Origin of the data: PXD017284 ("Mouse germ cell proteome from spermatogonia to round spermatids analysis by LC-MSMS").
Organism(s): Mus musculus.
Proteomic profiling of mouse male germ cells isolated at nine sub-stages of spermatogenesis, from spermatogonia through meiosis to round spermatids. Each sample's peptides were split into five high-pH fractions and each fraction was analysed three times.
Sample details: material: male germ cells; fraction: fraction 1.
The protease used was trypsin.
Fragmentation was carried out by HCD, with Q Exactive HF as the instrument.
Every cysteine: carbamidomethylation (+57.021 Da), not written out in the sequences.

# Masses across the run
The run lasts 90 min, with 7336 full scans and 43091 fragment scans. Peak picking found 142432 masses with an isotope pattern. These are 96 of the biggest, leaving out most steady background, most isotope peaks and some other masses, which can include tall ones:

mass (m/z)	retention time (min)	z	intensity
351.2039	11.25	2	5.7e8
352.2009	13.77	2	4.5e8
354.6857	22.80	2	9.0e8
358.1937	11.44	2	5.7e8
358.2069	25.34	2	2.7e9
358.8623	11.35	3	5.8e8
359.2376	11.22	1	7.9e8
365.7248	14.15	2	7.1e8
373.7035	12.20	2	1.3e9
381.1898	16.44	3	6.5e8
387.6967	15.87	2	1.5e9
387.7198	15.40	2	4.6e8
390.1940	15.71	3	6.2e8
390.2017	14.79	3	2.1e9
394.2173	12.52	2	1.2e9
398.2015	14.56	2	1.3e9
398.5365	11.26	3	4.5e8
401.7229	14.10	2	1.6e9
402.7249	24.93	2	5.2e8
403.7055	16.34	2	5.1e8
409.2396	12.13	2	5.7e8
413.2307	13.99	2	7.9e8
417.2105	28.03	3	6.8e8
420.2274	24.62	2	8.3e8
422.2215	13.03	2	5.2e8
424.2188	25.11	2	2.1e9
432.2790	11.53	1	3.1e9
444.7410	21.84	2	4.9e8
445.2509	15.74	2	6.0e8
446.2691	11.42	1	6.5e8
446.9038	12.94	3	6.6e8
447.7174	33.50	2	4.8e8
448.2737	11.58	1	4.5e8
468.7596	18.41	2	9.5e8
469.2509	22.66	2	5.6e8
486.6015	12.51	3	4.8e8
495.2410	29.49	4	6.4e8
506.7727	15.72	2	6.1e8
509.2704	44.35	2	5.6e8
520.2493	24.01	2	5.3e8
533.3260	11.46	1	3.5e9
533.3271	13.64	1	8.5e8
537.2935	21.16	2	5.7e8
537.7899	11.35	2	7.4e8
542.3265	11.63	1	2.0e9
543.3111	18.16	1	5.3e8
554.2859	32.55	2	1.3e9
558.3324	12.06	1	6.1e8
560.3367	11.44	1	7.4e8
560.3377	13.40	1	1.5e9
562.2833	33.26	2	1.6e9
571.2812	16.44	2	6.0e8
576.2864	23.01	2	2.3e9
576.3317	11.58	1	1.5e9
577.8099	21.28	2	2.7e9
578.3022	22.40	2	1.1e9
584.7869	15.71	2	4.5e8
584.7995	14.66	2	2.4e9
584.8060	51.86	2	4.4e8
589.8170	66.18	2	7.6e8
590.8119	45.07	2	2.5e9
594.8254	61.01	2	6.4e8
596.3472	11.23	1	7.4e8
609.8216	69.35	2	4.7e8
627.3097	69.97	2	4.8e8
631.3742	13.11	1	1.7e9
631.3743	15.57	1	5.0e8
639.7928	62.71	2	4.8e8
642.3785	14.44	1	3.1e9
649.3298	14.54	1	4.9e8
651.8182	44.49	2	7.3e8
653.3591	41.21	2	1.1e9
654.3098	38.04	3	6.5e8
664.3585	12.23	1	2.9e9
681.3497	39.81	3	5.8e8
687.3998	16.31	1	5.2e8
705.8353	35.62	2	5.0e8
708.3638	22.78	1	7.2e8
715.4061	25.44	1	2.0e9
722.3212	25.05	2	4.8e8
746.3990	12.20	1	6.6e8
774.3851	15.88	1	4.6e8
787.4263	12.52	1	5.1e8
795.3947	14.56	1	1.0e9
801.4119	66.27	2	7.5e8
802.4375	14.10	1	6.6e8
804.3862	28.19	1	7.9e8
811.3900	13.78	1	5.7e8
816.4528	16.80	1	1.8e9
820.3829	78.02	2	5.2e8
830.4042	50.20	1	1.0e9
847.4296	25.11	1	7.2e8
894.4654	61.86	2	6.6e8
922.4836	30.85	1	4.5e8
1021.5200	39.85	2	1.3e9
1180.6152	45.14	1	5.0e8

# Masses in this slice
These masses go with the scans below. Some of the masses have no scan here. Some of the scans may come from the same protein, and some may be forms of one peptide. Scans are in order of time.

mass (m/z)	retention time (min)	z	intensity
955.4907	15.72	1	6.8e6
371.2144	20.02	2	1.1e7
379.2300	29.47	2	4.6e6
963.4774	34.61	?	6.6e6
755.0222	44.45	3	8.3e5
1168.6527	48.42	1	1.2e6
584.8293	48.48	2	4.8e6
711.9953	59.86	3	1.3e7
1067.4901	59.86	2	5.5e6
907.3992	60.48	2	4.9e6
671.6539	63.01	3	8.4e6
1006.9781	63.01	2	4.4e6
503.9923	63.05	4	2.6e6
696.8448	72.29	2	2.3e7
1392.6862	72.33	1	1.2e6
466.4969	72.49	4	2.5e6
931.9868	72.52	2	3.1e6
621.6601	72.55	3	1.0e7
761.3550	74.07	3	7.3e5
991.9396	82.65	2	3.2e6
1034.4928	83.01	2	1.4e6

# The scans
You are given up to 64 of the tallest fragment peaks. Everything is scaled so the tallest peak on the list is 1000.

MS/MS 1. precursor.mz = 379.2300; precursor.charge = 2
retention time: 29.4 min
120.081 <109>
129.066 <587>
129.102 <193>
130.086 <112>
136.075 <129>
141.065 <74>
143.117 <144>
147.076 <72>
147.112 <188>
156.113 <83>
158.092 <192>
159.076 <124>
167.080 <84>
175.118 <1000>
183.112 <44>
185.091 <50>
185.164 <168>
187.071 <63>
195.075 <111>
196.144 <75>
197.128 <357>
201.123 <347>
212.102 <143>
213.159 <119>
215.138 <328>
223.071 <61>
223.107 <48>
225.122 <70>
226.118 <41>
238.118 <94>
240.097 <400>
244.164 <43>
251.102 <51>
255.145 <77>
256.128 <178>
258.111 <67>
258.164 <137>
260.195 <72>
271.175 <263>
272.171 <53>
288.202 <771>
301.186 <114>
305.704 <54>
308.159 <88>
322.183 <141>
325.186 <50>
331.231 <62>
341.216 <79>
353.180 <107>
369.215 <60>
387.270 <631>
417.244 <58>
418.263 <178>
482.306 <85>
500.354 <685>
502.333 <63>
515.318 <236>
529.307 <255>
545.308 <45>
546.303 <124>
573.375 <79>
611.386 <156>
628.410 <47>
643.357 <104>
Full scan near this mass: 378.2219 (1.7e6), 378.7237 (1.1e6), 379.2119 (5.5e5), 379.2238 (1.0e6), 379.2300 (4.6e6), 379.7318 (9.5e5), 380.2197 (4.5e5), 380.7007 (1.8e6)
Best hit: [+42.0106]-AAATLLR 35%; or anything else 65%
Source protein: Elongation factor Tu, mitochondrial (Tufm, Q8BFR5), if the peptide is right
Annotated peaks: y1-17 at 158.092, b2-18 at 167.080, y1 at 175.118, b2 at 185.091, b3-18 at 238.118, b3 at 256.128, y2-17 at 271.175, y2 at 288.202, y4 at 502.333, y5 at 573.375

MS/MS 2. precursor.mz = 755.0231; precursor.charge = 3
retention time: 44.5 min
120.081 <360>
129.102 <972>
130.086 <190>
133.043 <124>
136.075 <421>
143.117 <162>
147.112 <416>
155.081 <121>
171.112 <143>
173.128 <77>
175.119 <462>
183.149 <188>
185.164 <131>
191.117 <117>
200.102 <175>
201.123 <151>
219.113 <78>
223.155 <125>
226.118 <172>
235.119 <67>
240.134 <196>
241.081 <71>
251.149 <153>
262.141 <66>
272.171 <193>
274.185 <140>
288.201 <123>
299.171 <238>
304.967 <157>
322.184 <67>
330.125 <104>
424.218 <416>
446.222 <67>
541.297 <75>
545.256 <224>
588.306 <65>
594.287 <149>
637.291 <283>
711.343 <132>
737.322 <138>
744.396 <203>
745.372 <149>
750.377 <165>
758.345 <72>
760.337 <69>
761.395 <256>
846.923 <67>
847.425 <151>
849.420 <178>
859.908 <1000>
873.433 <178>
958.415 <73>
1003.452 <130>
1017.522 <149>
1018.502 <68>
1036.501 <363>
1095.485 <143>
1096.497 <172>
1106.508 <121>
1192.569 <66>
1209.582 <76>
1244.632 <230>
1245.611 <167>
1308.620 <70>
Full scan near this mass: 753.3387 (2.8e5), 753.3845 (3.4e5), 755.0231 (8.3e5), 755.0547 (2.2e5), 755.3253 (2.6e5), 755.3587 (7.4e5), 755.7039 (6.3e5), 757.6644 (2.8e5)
Best hit: KEATDPRPYEAEN[+0.9840]AIESWR 75%; or anything else 25%
Source protein: F-actin-capping protein subunit alpha-2 (Capza2, P47754), if the peptide is right
Annotated peaks: imm. Y at 136.075, y1 at 175.119, b2-18 at 240.134, b5 at 545.256, b10^2 at 594.287, y6 at 761.395, y14^2 at 859.908

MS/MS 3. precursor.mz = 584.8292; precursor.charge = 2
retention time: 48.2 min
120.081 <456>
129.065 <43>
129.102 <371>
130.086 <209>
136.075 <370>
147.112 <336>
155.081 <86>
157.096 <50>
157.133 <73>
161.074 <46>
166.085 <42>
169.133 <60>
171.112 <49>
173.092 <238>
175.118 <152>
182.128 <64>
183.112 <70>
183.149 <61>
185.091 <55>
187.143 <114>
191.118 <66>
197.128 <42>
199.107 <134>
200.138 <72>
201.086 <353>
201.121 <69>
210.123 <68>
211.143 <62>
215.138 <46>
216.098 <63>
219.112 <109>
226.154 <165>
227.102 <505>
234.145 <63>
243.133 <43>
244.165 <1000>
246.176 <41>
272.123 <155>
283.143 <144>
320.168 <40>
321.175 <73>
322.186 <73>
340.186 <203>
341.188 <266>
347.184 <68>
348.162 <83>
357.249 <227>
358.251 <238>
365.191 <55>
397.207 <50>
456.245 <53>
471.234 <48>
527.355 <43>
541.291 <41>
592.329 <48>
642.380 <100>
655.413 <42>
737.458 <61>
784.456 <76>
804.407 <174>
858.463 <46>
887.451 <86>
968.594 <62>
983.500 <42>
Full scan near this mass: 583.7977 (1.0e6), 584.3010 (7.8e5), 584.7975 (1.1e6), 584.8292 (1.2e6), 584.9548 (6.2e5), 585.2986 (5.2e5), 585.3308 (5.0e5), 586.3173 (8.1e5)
Best hit: AEALEQGILPK 99%
Source protein: Cyclin-dependent kinase 7 (Cdk7, Q03147)
Annotated peaks: y1-18 at 129.102, y1-17 at 130.086, y1 at 147.112, a2 at 173.092, b2 at 201.086, y2-18 at 226.154, y2 at 244.165, b3 at 272.123, y3 at 357.249, y5 at 527.355, y6 at 655.413, y7 at 784.456

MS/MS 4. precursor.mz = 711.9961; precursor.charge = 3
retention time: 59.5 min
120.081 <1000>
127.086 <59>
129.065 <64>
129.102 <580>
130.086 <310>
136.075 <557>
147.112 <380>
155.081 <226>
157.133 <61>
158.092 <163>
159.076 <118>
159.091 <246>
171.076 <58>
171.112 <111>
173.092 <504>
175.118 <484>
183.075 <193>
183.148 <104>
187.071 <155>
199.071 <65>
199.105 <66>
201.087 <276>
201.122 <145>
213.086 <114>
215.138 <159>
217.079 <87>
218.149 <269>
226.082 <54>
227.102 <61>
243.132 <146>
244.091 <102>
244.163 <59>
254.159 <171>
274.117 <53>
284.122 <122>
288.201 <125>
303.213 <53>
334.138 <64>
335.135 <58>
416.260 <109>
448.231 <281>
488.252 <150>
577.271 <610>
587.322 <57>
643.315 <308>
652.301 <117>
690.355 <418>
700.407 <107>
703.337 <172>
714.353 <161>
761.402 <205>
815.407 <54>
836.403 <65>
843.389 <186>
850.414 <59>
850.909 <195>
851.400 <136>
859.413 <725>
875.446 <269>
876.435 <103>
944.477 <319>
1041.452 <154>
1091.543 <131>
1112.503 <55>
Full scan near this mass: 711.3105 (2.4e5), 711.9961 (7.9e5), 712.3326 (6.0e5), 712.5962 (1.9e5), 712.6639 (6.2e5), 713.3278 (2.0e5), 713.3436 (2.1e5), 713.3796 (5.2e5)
Best hit: EATDPRPYEAENAIESWR 90%
Source protein: F-actin-capping protein subunit alpha-2 (Capza2, P47754)
Annotated peaks: imm. Y at 136.075, y1-17 at 158.092, imm. W at 159.091, a2 at 173.092, y1 at 175.118, b2-18 at 183.075, b2 at 201.087, int(DP) at 213.086, int(IE-28) at 215.138, int(EN-18) at 226.082, int(IE) at 243.132, int(EN) at 244.091, int(PR) at 254.159, int(SW) at 274.117, b3-18 at 284.122, y3 at 448.231, y4 at 577.271, int(PRPYE) at 643.315, b6-18 at 652.301, y5 at 690.355, int(PRPYEA) at 714.353, y6 at 761.402, y14-18^2 at 850.414, y14-17^2 at 850.909, y14^2 at 859.413, y7 at 875.446, b9-18 at 1041.452, b10-18 at 1112.503

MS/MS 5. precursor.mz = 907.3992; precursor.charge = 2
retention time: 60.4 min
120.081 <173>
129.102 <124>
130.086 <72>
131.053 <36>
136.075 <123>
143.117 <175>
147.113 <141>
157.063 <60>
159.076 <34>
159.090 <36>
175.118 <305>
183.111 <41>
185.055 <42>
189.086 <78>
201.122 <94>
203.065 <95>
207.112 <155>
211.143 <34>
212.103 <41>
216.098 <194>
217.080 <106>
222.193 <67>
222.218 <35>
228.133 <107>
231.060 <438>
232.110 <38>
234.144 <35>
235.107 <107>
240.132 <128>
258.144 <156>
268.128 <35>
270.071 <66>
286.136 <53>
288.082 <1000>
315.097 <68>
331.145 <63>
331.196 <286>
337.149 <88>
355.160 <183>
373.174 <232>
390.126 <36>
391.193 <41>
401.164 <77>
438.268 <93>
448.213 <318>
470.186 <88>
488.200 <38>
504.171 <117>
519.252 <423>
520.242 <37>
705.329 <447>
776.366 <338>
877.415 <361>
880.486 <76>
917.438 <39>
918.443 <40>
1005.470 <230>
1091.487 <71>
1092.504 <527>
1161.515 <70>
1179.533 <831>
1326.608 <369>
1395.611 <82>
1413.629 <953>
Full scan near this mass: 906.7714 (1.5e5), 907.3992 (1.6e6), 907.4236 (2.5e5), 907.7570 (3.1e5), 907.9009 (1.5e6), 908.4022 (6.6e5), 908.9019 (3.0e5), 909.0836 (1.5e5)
Best hit: DDGISFSSQTAWAGSER 99%
Source protein: Eukaryotic translation initiation factor 2 subunit 2 (Eif2s2, Q99L45)
Annotated peaks: imm. F at 120.081, imm. W at 159.090, y1 at 175.118, int(IS-18) at 183.111, int(SE-28) at 189.086, int(IS) at 201.122, a2 at 203.065, int(SF-28) at 207.112, int(SQ) at 216.098, int(SE) at 217.080, b2 at 231.060, int(SF) at 235.107, int(GIS-18) at 240.132, int(GIS) at 258.144, b3-18 at 270.071, int(DGI) at 286.136, b3 at 288.082, a4 at 373.174, y3 at 391.193, b4 at 401.164, y4 at 448.213, b5-18 at 470.186, b5 at 488.200, y5 at 519.252, y6 at 705.329, y7 at 776.366, y8 at 877.415, y9 at 1005.470, y10 at 1092.504, y11-18 at 1161.515, y11 at 1179.533, y12 at 1326.608, y13-18 at 1395.611, y13 at 1413.629

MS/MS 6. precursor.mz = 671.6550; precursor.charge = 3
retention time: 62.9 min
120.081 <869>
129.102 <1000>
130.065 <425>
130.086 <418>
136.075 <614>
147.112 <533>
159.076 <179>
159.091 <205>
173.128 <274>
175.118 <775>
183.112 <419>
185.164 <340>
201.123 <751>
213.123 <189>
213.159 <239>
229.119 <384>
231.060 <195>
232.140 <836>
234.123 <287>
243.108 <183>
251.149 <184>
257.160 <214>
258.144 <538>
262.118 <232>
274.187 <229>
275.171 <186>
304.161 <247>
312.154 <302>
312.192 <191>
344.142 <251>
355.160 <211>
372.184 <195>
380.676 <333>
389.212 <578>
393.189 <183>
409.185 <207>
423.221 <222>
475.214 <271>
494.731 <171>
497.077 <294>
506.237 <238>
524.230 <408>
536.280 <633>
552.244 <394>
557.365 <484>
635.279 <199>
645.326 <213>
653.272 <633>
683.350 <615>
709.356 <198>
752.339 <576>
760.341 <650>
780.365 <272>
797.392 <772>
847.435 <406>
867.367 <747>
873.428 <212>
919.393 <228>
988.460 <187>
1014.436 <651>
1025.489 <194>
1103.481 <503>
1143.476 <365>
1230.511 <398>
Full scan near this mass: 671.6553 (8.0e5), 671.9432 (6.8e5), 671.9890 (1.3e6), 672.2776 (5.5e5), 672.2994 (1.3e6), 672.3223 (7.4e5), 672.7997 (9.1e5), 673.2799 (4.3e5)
Best hit: KKDASDDLDDLNFFNQK 99%
Source protein: Eukaryotic translation initiation factor 2 subunit 2 (Eif2s2, Q99L45)
Annotated peaks: imm. F at 120.081, b2^2 at 129.102, y1-17 at 130.086, y1 at 147.112, y2-18 at 257.160, y2-17 at 258.144, y2 at 275.171, int(DDL) at 344.142, y3-17 at 372.184, b7^2 at 380.676, y3 at 389.212, int(NFF) at 409.185, b9^2 at 494.731, y4 at 536.280, b10^2 at 552.244, y5 at 683.350, b7 at 760.341, y6-17 at 780.365, y6 at 797.392, b8 at 873.428, b9 at 988.460, b10 at 1103.481
Probable co-eluting peptide: LSEFDVEMSMR, charge 2, m/z 672.30; its peaks: y1 at 175.118, b2 at 201.123, y3 at 393.189, y4 at 524.230, y5 at 653.272, y6 at 752.339, y7 at 867.367, y8 at 1014.436, y9 at 1143.476, y10 at 1230.511

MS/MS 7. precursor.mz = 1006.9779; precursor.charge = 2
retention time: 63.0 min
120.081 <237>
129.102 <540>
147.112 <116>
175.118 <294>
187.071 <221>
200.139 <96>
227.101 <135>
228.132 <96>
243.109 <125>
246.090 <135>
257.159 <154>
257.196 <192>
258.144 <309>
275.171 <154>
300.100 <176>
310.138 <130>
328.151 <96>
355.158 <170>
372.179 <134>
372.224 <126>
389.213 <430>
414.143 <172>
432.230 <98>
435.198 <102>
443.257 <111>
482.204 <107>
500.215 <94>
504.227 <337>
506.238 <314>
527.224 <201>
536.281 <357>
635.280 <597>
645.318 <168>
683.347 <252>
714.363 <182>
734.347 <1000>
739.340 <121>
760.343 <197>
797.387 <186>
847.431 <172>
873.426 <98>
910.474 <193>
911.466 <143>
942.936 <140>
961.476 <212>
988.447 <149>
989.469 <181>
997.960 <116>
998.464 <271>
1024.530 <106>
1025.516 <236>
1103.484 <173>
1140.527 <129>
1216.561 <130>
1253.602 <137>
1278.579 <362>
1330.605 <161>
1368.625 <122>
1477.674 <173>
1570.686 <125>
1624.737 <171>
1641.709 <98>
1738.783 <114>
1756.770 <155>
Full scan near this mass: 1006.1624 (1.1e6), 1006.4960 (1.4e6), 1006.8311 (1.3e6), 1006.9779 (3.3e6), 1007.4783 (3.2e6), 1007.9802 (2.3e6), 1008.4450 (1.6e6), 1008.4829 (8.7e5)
Same neutral mass as scan 6, in a different charge state and at about the same time. The peaks in common include scan 6's b9, b10, y1, y2, y3, y4, y5 and y6.
Best hit: KKDASDDLDDLNFFNQK 99%
Source protein: Eukaryotic translation initiation factor 2 subunit 2 (Eif2s2, Q99L45)
Annotated peaks: imm. F at 120.081, y1-18 at 129.102, y1 at 147.112, int(DA) at 187.071, int(LN-28) at 200.139, int(LN) at 228.132, int(NQ) at 243.109, y2-18 at 257.159, b2 at 257.196, y2-17 at 258.144, y2 at 275.171, b3 at 372.224, y3 at 389.213, b4 at 443.257, y4 at 536.281, b6 at 645.318, y5 at 683.347, b13^2 at 739.340, b7 at 760.343, y6 at 797.387, b8 at 873.426, y7 at 910.474, y16^2 at 942.936, b9 at 988.447, p-18^2 at 997.960, p-17^2 at 998.464, b10 at 1103.484, y9 at 1140.527, b11 at 1216.561, y10 at 1253.602, b12 at 1330.605, y11 at 1368.625, b13 at 1477.674, y13 at 1570.686, b14 at 1624.737, y14 at 1641.709, b15 at 1738.783, y15 at 1756.770

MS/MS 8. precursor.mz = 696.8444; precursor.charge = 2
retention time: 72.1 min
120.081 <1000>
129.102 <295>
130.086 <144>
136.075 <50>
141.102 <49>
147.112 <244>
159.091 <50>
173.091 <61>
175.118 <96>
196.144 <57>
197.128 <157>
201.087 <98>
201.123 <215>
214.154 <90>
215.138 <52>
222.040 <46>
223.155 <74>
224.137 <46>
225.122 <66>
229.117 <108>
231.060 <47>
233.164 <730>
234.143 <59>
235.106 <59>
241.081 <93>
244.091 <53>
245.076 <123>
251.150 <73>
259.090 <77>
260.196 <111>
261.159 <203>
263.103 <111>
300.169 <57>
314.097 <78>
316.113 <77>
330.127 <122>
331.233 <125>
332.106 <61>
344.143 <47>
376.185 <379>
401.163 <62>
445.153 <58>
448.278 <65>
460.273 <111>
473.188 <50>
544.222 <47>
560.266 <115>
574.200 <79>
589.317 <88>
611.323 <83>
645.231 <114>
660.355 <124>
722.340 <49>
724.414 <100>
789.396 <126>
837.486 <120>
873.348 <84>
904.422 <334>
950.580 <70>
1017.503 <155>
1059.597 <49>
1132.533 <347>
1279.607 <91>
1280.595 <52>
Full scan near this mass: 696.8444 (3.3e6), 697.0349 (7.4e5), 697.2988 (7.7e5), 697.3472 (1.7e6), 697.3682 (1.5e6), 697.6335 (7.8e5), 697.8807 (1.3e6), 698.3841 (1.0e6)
Best hit: IFDIDEAEEAIK 99%
Source protein: Eukaryotic translation initiation factor 2 subunit 2 (Eif2s2, Q99L45)
Annotated peaks: imm. F at 120.081, y1-18 at 129.102, y1-17 at 130.086, y1 at 147.112, int(EA-28) at 173.091, int(EA) at 201.087, int(DI-28) at 201.123, int(DI) at 229.117, a2 at 233.164, int(FD-28) at 235.106, int(EE-18) at 241.081, int(DE) at 245.076, int(EE) at 259.090, y2 at 260.196, b2 at 261.159, int(FD) at 263.103, int(DEA) at 316.113, int(EAE) at 330.127, y3 at 331.233, int(DID) at 344.143, b3 at 376.185, int(AEEA) at 401.163, int(DEAE) at 445.153, y4 at 460.273, int(DIDE) at 473.188, y5 at 589.317, y6 at 660.355, y7 at 789.396, y8 at 904.422, y9 at 1017.503, y10 at 1132.533, y11 at 1279.607

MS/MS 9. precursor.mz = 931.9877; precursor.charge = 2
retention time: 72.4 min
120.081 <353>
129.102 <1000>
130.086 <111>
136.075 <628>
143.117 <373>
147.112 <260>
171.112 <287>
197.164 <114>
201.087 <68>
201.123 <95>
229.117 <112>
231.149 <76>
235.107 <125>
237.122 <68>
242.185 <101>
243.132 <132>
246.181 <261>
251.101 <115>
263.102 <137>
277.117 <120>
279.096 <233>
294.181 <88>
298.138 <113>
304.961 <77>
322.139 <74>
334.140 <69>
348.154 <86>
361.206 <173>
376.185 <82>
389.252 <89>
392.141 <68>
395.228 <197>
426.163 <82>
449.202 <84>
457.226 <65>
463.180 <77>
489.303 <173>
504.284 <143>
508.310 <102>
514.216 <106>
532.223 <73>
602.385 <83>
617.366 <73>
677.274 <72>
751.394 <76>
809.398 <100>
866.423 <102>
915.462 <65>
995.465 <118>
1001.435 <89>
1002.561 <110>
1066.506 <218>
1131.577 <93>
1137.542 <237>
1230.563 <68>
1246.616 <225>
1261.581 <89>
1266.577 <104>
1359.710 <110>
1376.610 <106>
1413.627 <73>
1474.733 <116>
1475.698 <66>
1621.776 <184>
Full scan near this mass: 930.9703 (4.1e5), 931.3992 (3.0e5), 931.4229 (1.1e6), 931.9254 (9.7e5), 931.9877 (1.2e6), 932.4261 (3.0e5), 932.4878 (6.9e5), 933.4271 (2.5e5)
Best hit: KIFDIDEAEEAIKDVK 99%
Source protein: Eukaryotic translation initiation factor 2 subunit 2 (Eif2s2, Q99L45)
Annotated peaks: imm. F at 120.081, y1-18 at 129.102, y1-17 at 130.086, y1 at 147.112, b2 at 242.185, y2 at 246.181, y3 at 361.206, int(IFD) at 376.185, b3 at 389.252, y4 at 489.303, b4 at 504.284, y5 at 602.385, b5 at 617.366, b14^2 at 809.398, b8-17 at 915.462, y9 at 1002.561, y10 at 1131.577, y11 at 1246.616, b11 at 1261.581, y12 at 1359.710, y13 at 1474.733, y14 at 1621.776
Probable co-eluting peptide: AVYDFEAAEDNELTFK, charge 2, m/z 931.42; its peaks: b2 at 171.112, y2 at 294.181, y3 at 395.228, b4 at 449.202, y4 at 508.310, y6 at 751.394, y7 at 866.423, y8 at 995.465, y9 at 1066.506, y10 at 1137.542, y11 at 1266.577

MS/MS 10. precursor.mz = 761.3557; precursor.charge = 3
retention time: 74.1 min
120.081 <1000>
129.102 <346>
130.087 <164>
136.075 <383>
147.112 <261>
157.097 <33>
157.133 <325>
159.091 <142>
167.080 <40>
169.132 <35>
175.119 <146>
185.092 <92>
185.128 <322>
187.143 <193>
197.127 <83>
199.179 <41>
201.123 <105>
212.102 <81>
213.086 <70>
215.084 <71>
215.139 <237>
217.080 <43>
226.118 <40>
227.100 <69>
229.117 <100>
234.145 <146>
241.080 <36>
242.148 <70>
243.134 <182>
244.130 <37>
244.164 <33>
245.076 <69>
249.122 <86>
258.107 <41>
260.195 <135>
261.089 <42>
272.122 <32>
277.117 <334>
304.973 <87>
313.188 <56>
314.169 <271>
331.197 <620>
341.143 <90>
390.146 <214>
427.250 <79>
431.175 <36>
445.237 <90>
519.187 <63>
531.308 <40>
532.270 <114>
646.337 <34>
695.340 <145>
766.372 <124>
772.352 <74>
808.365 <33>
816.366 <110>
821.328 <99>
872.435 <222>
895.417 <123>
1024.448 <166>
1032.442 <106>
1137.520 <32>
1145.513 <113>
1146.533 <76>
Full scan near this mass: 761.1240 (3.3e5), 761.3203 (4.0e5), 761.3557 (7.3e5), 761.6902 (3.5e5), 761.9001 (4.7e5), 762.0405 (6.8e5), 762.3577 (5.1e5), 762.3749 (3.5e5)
Best hit: WKDLDNMELIEEAYSNPSK 99%
Source protein: Protein mono-ADP-ribosyltransferase PARP12 (Parp12, Q8BZ20)
Annotated peaks: y1-18 at 129.102, y1-17 at 130.087, imm. Y at 136.075, y1 at 147.112, y3-18^2 at 157.097, imm. W at 159.091, y2 at 234.145, y3-18 at 313.188, y3-17 at 314.169, y3 at 331.197, y4 at 445.237, y5 at 532.270, y6 at 695.340, y7 at 766.372, b6 at 772.352, y8 at 895.417, y9 at 1024.448, b8 at 1032.442, y10 at 1137.520, b9 at 1145.513

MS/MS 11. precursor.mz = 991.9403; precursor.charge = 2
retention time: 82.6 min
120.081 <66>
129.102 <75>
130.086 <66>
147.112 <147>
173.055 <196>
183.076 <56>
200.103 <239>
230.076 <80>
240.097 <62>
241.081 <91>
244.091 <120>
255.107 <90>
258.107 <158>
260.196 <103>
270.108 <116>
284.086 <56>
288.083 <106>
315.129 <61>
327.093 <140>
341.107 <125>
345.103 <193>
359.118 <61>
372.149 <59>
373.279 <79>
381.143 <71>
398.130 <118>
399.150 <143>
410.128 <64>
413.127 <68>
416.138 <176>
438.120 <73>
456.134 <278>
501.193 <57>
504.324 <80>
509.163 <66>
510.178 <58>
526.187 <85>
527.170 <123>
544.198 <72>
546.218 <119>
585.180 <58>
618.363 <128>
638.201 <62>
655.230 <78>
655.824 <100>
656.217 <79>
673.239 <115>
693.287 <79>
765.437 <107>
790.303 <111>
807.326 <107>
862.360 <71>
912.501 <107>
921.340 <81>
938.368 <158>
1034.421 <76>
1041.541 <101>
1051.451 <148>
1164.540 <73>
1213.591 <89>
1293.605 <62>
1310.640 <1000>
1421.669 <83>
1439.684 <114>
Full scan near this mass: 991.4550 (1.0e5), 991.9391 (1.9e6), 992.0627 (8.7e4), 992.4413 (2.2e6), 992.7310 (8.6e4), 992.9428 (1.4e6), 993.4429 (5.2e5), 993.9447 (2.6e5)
Best hit: GDGDAQEPGDEFFNMLIK 99%
Source protein: G-protein-signaling modulator 1 (Gpsm1, Q6IR34)
Annotated peaks: imm. F at 120.081, y1-18 at 129.102, y1-17 at 130.086, y1 at 147.112, b2 at 173.055, int(AQ) at 200.103, b3 at 230.076, int(QE-18) at 240.097, int(GDA) at 244.091, int(QE) at 258.107, y2 at 260.196, int(PGD) at 270.108, int(DGD) at 288.083, int(DAQ) at 315.129, b4-18 at 327.093, b4 at 345.103, int(DGDA) at 359.118, int(GDAQ) at 372.149, y3 at 373.279, b5-18 at 398.130, int(EPGD) at 399.150, b5 at 416.138, y4 at 504.324, b6-18 at 526.187, b6-17 at 527.170, b6 at 544.198, int(PGDEF) at 546.218, y5 at 618.363, b7-18 at 655.230, y11^2 at 655.824, b7-17 at 656.217, b7 at 673.239, int(PGDEFF) at 693.287, y6 at 765.437, y7 at 912.501, y8 at 1041.541, y10 at 1213.591, y11-17 at 1293.605, y11 at 1310.640, y12-18 at 1421.669, y12 at 1439.684

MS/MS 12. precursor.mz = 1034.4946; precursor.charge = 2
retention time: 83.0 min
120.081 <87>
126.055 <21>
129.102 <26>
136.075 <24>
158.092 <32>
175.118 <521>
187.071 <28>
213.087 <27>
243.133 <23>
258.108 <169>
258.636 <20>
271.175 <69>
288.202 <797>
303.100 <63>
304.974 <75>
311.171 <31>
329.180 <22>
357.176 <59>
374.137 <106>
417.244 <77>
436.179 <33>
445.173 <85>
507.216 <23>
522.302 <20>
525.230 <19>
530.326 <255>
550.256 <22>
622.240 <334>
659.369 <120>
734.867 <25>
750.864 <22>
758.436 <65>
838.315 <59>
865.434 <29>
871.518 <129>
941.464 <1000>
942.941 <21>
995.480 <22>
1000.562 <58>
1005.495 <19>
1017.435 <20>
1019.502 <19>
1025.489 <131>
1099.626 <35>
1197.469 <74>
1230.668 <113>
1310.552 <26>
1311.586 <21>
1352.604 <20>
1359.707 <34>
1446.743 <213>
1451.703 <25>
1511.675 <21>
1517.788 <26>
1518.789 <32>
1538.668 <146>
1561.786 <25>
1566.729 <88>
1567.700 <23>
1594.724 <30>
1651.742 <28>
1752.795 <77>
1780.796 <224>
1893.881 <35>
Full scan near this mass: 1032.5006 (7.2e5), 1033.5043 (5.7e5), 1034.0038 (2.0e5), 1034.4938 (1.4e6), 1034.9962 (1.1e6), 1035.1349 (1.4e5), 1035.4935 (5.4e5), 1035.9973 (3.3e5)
Best hit: unknown

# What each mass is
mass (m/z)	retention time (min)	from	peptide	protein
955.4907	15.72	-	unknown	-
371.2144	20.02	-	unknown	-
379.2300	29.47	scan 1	[+42.0106]-AAATLLR (only a guess)	Tufm, if the peptide is right
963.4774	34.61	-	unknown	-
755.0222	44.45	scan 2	KEATDPRPYEAEN[+0.9840]AIESWR (uncertain)	Capza2, if the peptide is right
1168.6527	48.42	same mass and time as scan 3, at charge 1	AEALEQGILPK	Cdk7
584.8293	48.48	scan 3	AEALEQGILPK	Cdk7
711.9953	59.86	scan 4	EATDPRPYEAENAIESWR	Capza2
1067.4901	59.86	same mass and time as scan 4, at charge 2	EATDPRPYEAENAIESWR	Capza2
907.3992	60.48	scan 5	DDGISFSSQTAWAGSER	Eif2s2
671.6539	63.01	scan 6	KKDASDDLDDLNFFNQK	Eif2s2
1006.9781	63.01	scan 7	KKDASDDLDDLNFFNQK	Eif2s2
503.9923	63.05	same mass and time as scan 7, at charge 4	KKDASDDLDDLNFFNQK	Eif2s2
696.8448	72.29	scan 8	IFDIDEAEEAIK	Eif2s2
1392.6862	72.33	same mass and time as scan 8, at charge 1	IFDIDEAEEAIK	Eif2s2
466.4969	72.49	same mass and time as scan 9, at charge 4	KIFDIDEAEEAIKDVK	Eif2s2
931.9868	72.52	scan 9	KIFDIDEAEEAIKDVK	Eif2s2
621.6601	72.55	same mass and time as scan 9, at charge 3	KIFDIDEAEEAIKDVK	Eif2s2
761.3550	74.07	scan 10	WKDLDNMELIEEAYSNPSK	Parp12
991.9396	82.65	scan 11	GDGDAQEPGDEFFNMLIK	Gpsm1
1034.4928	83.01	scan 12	unknown	-

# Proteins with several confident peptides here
- Scans 5, 6, 7, 8 and 9: 4 peptides of Eukaryotic translation initiation factor 2 subunit 2 (Eif2s2, Q99L45). These scans cover residues 63-79, 87-102 and 154-170 of its 331 residues.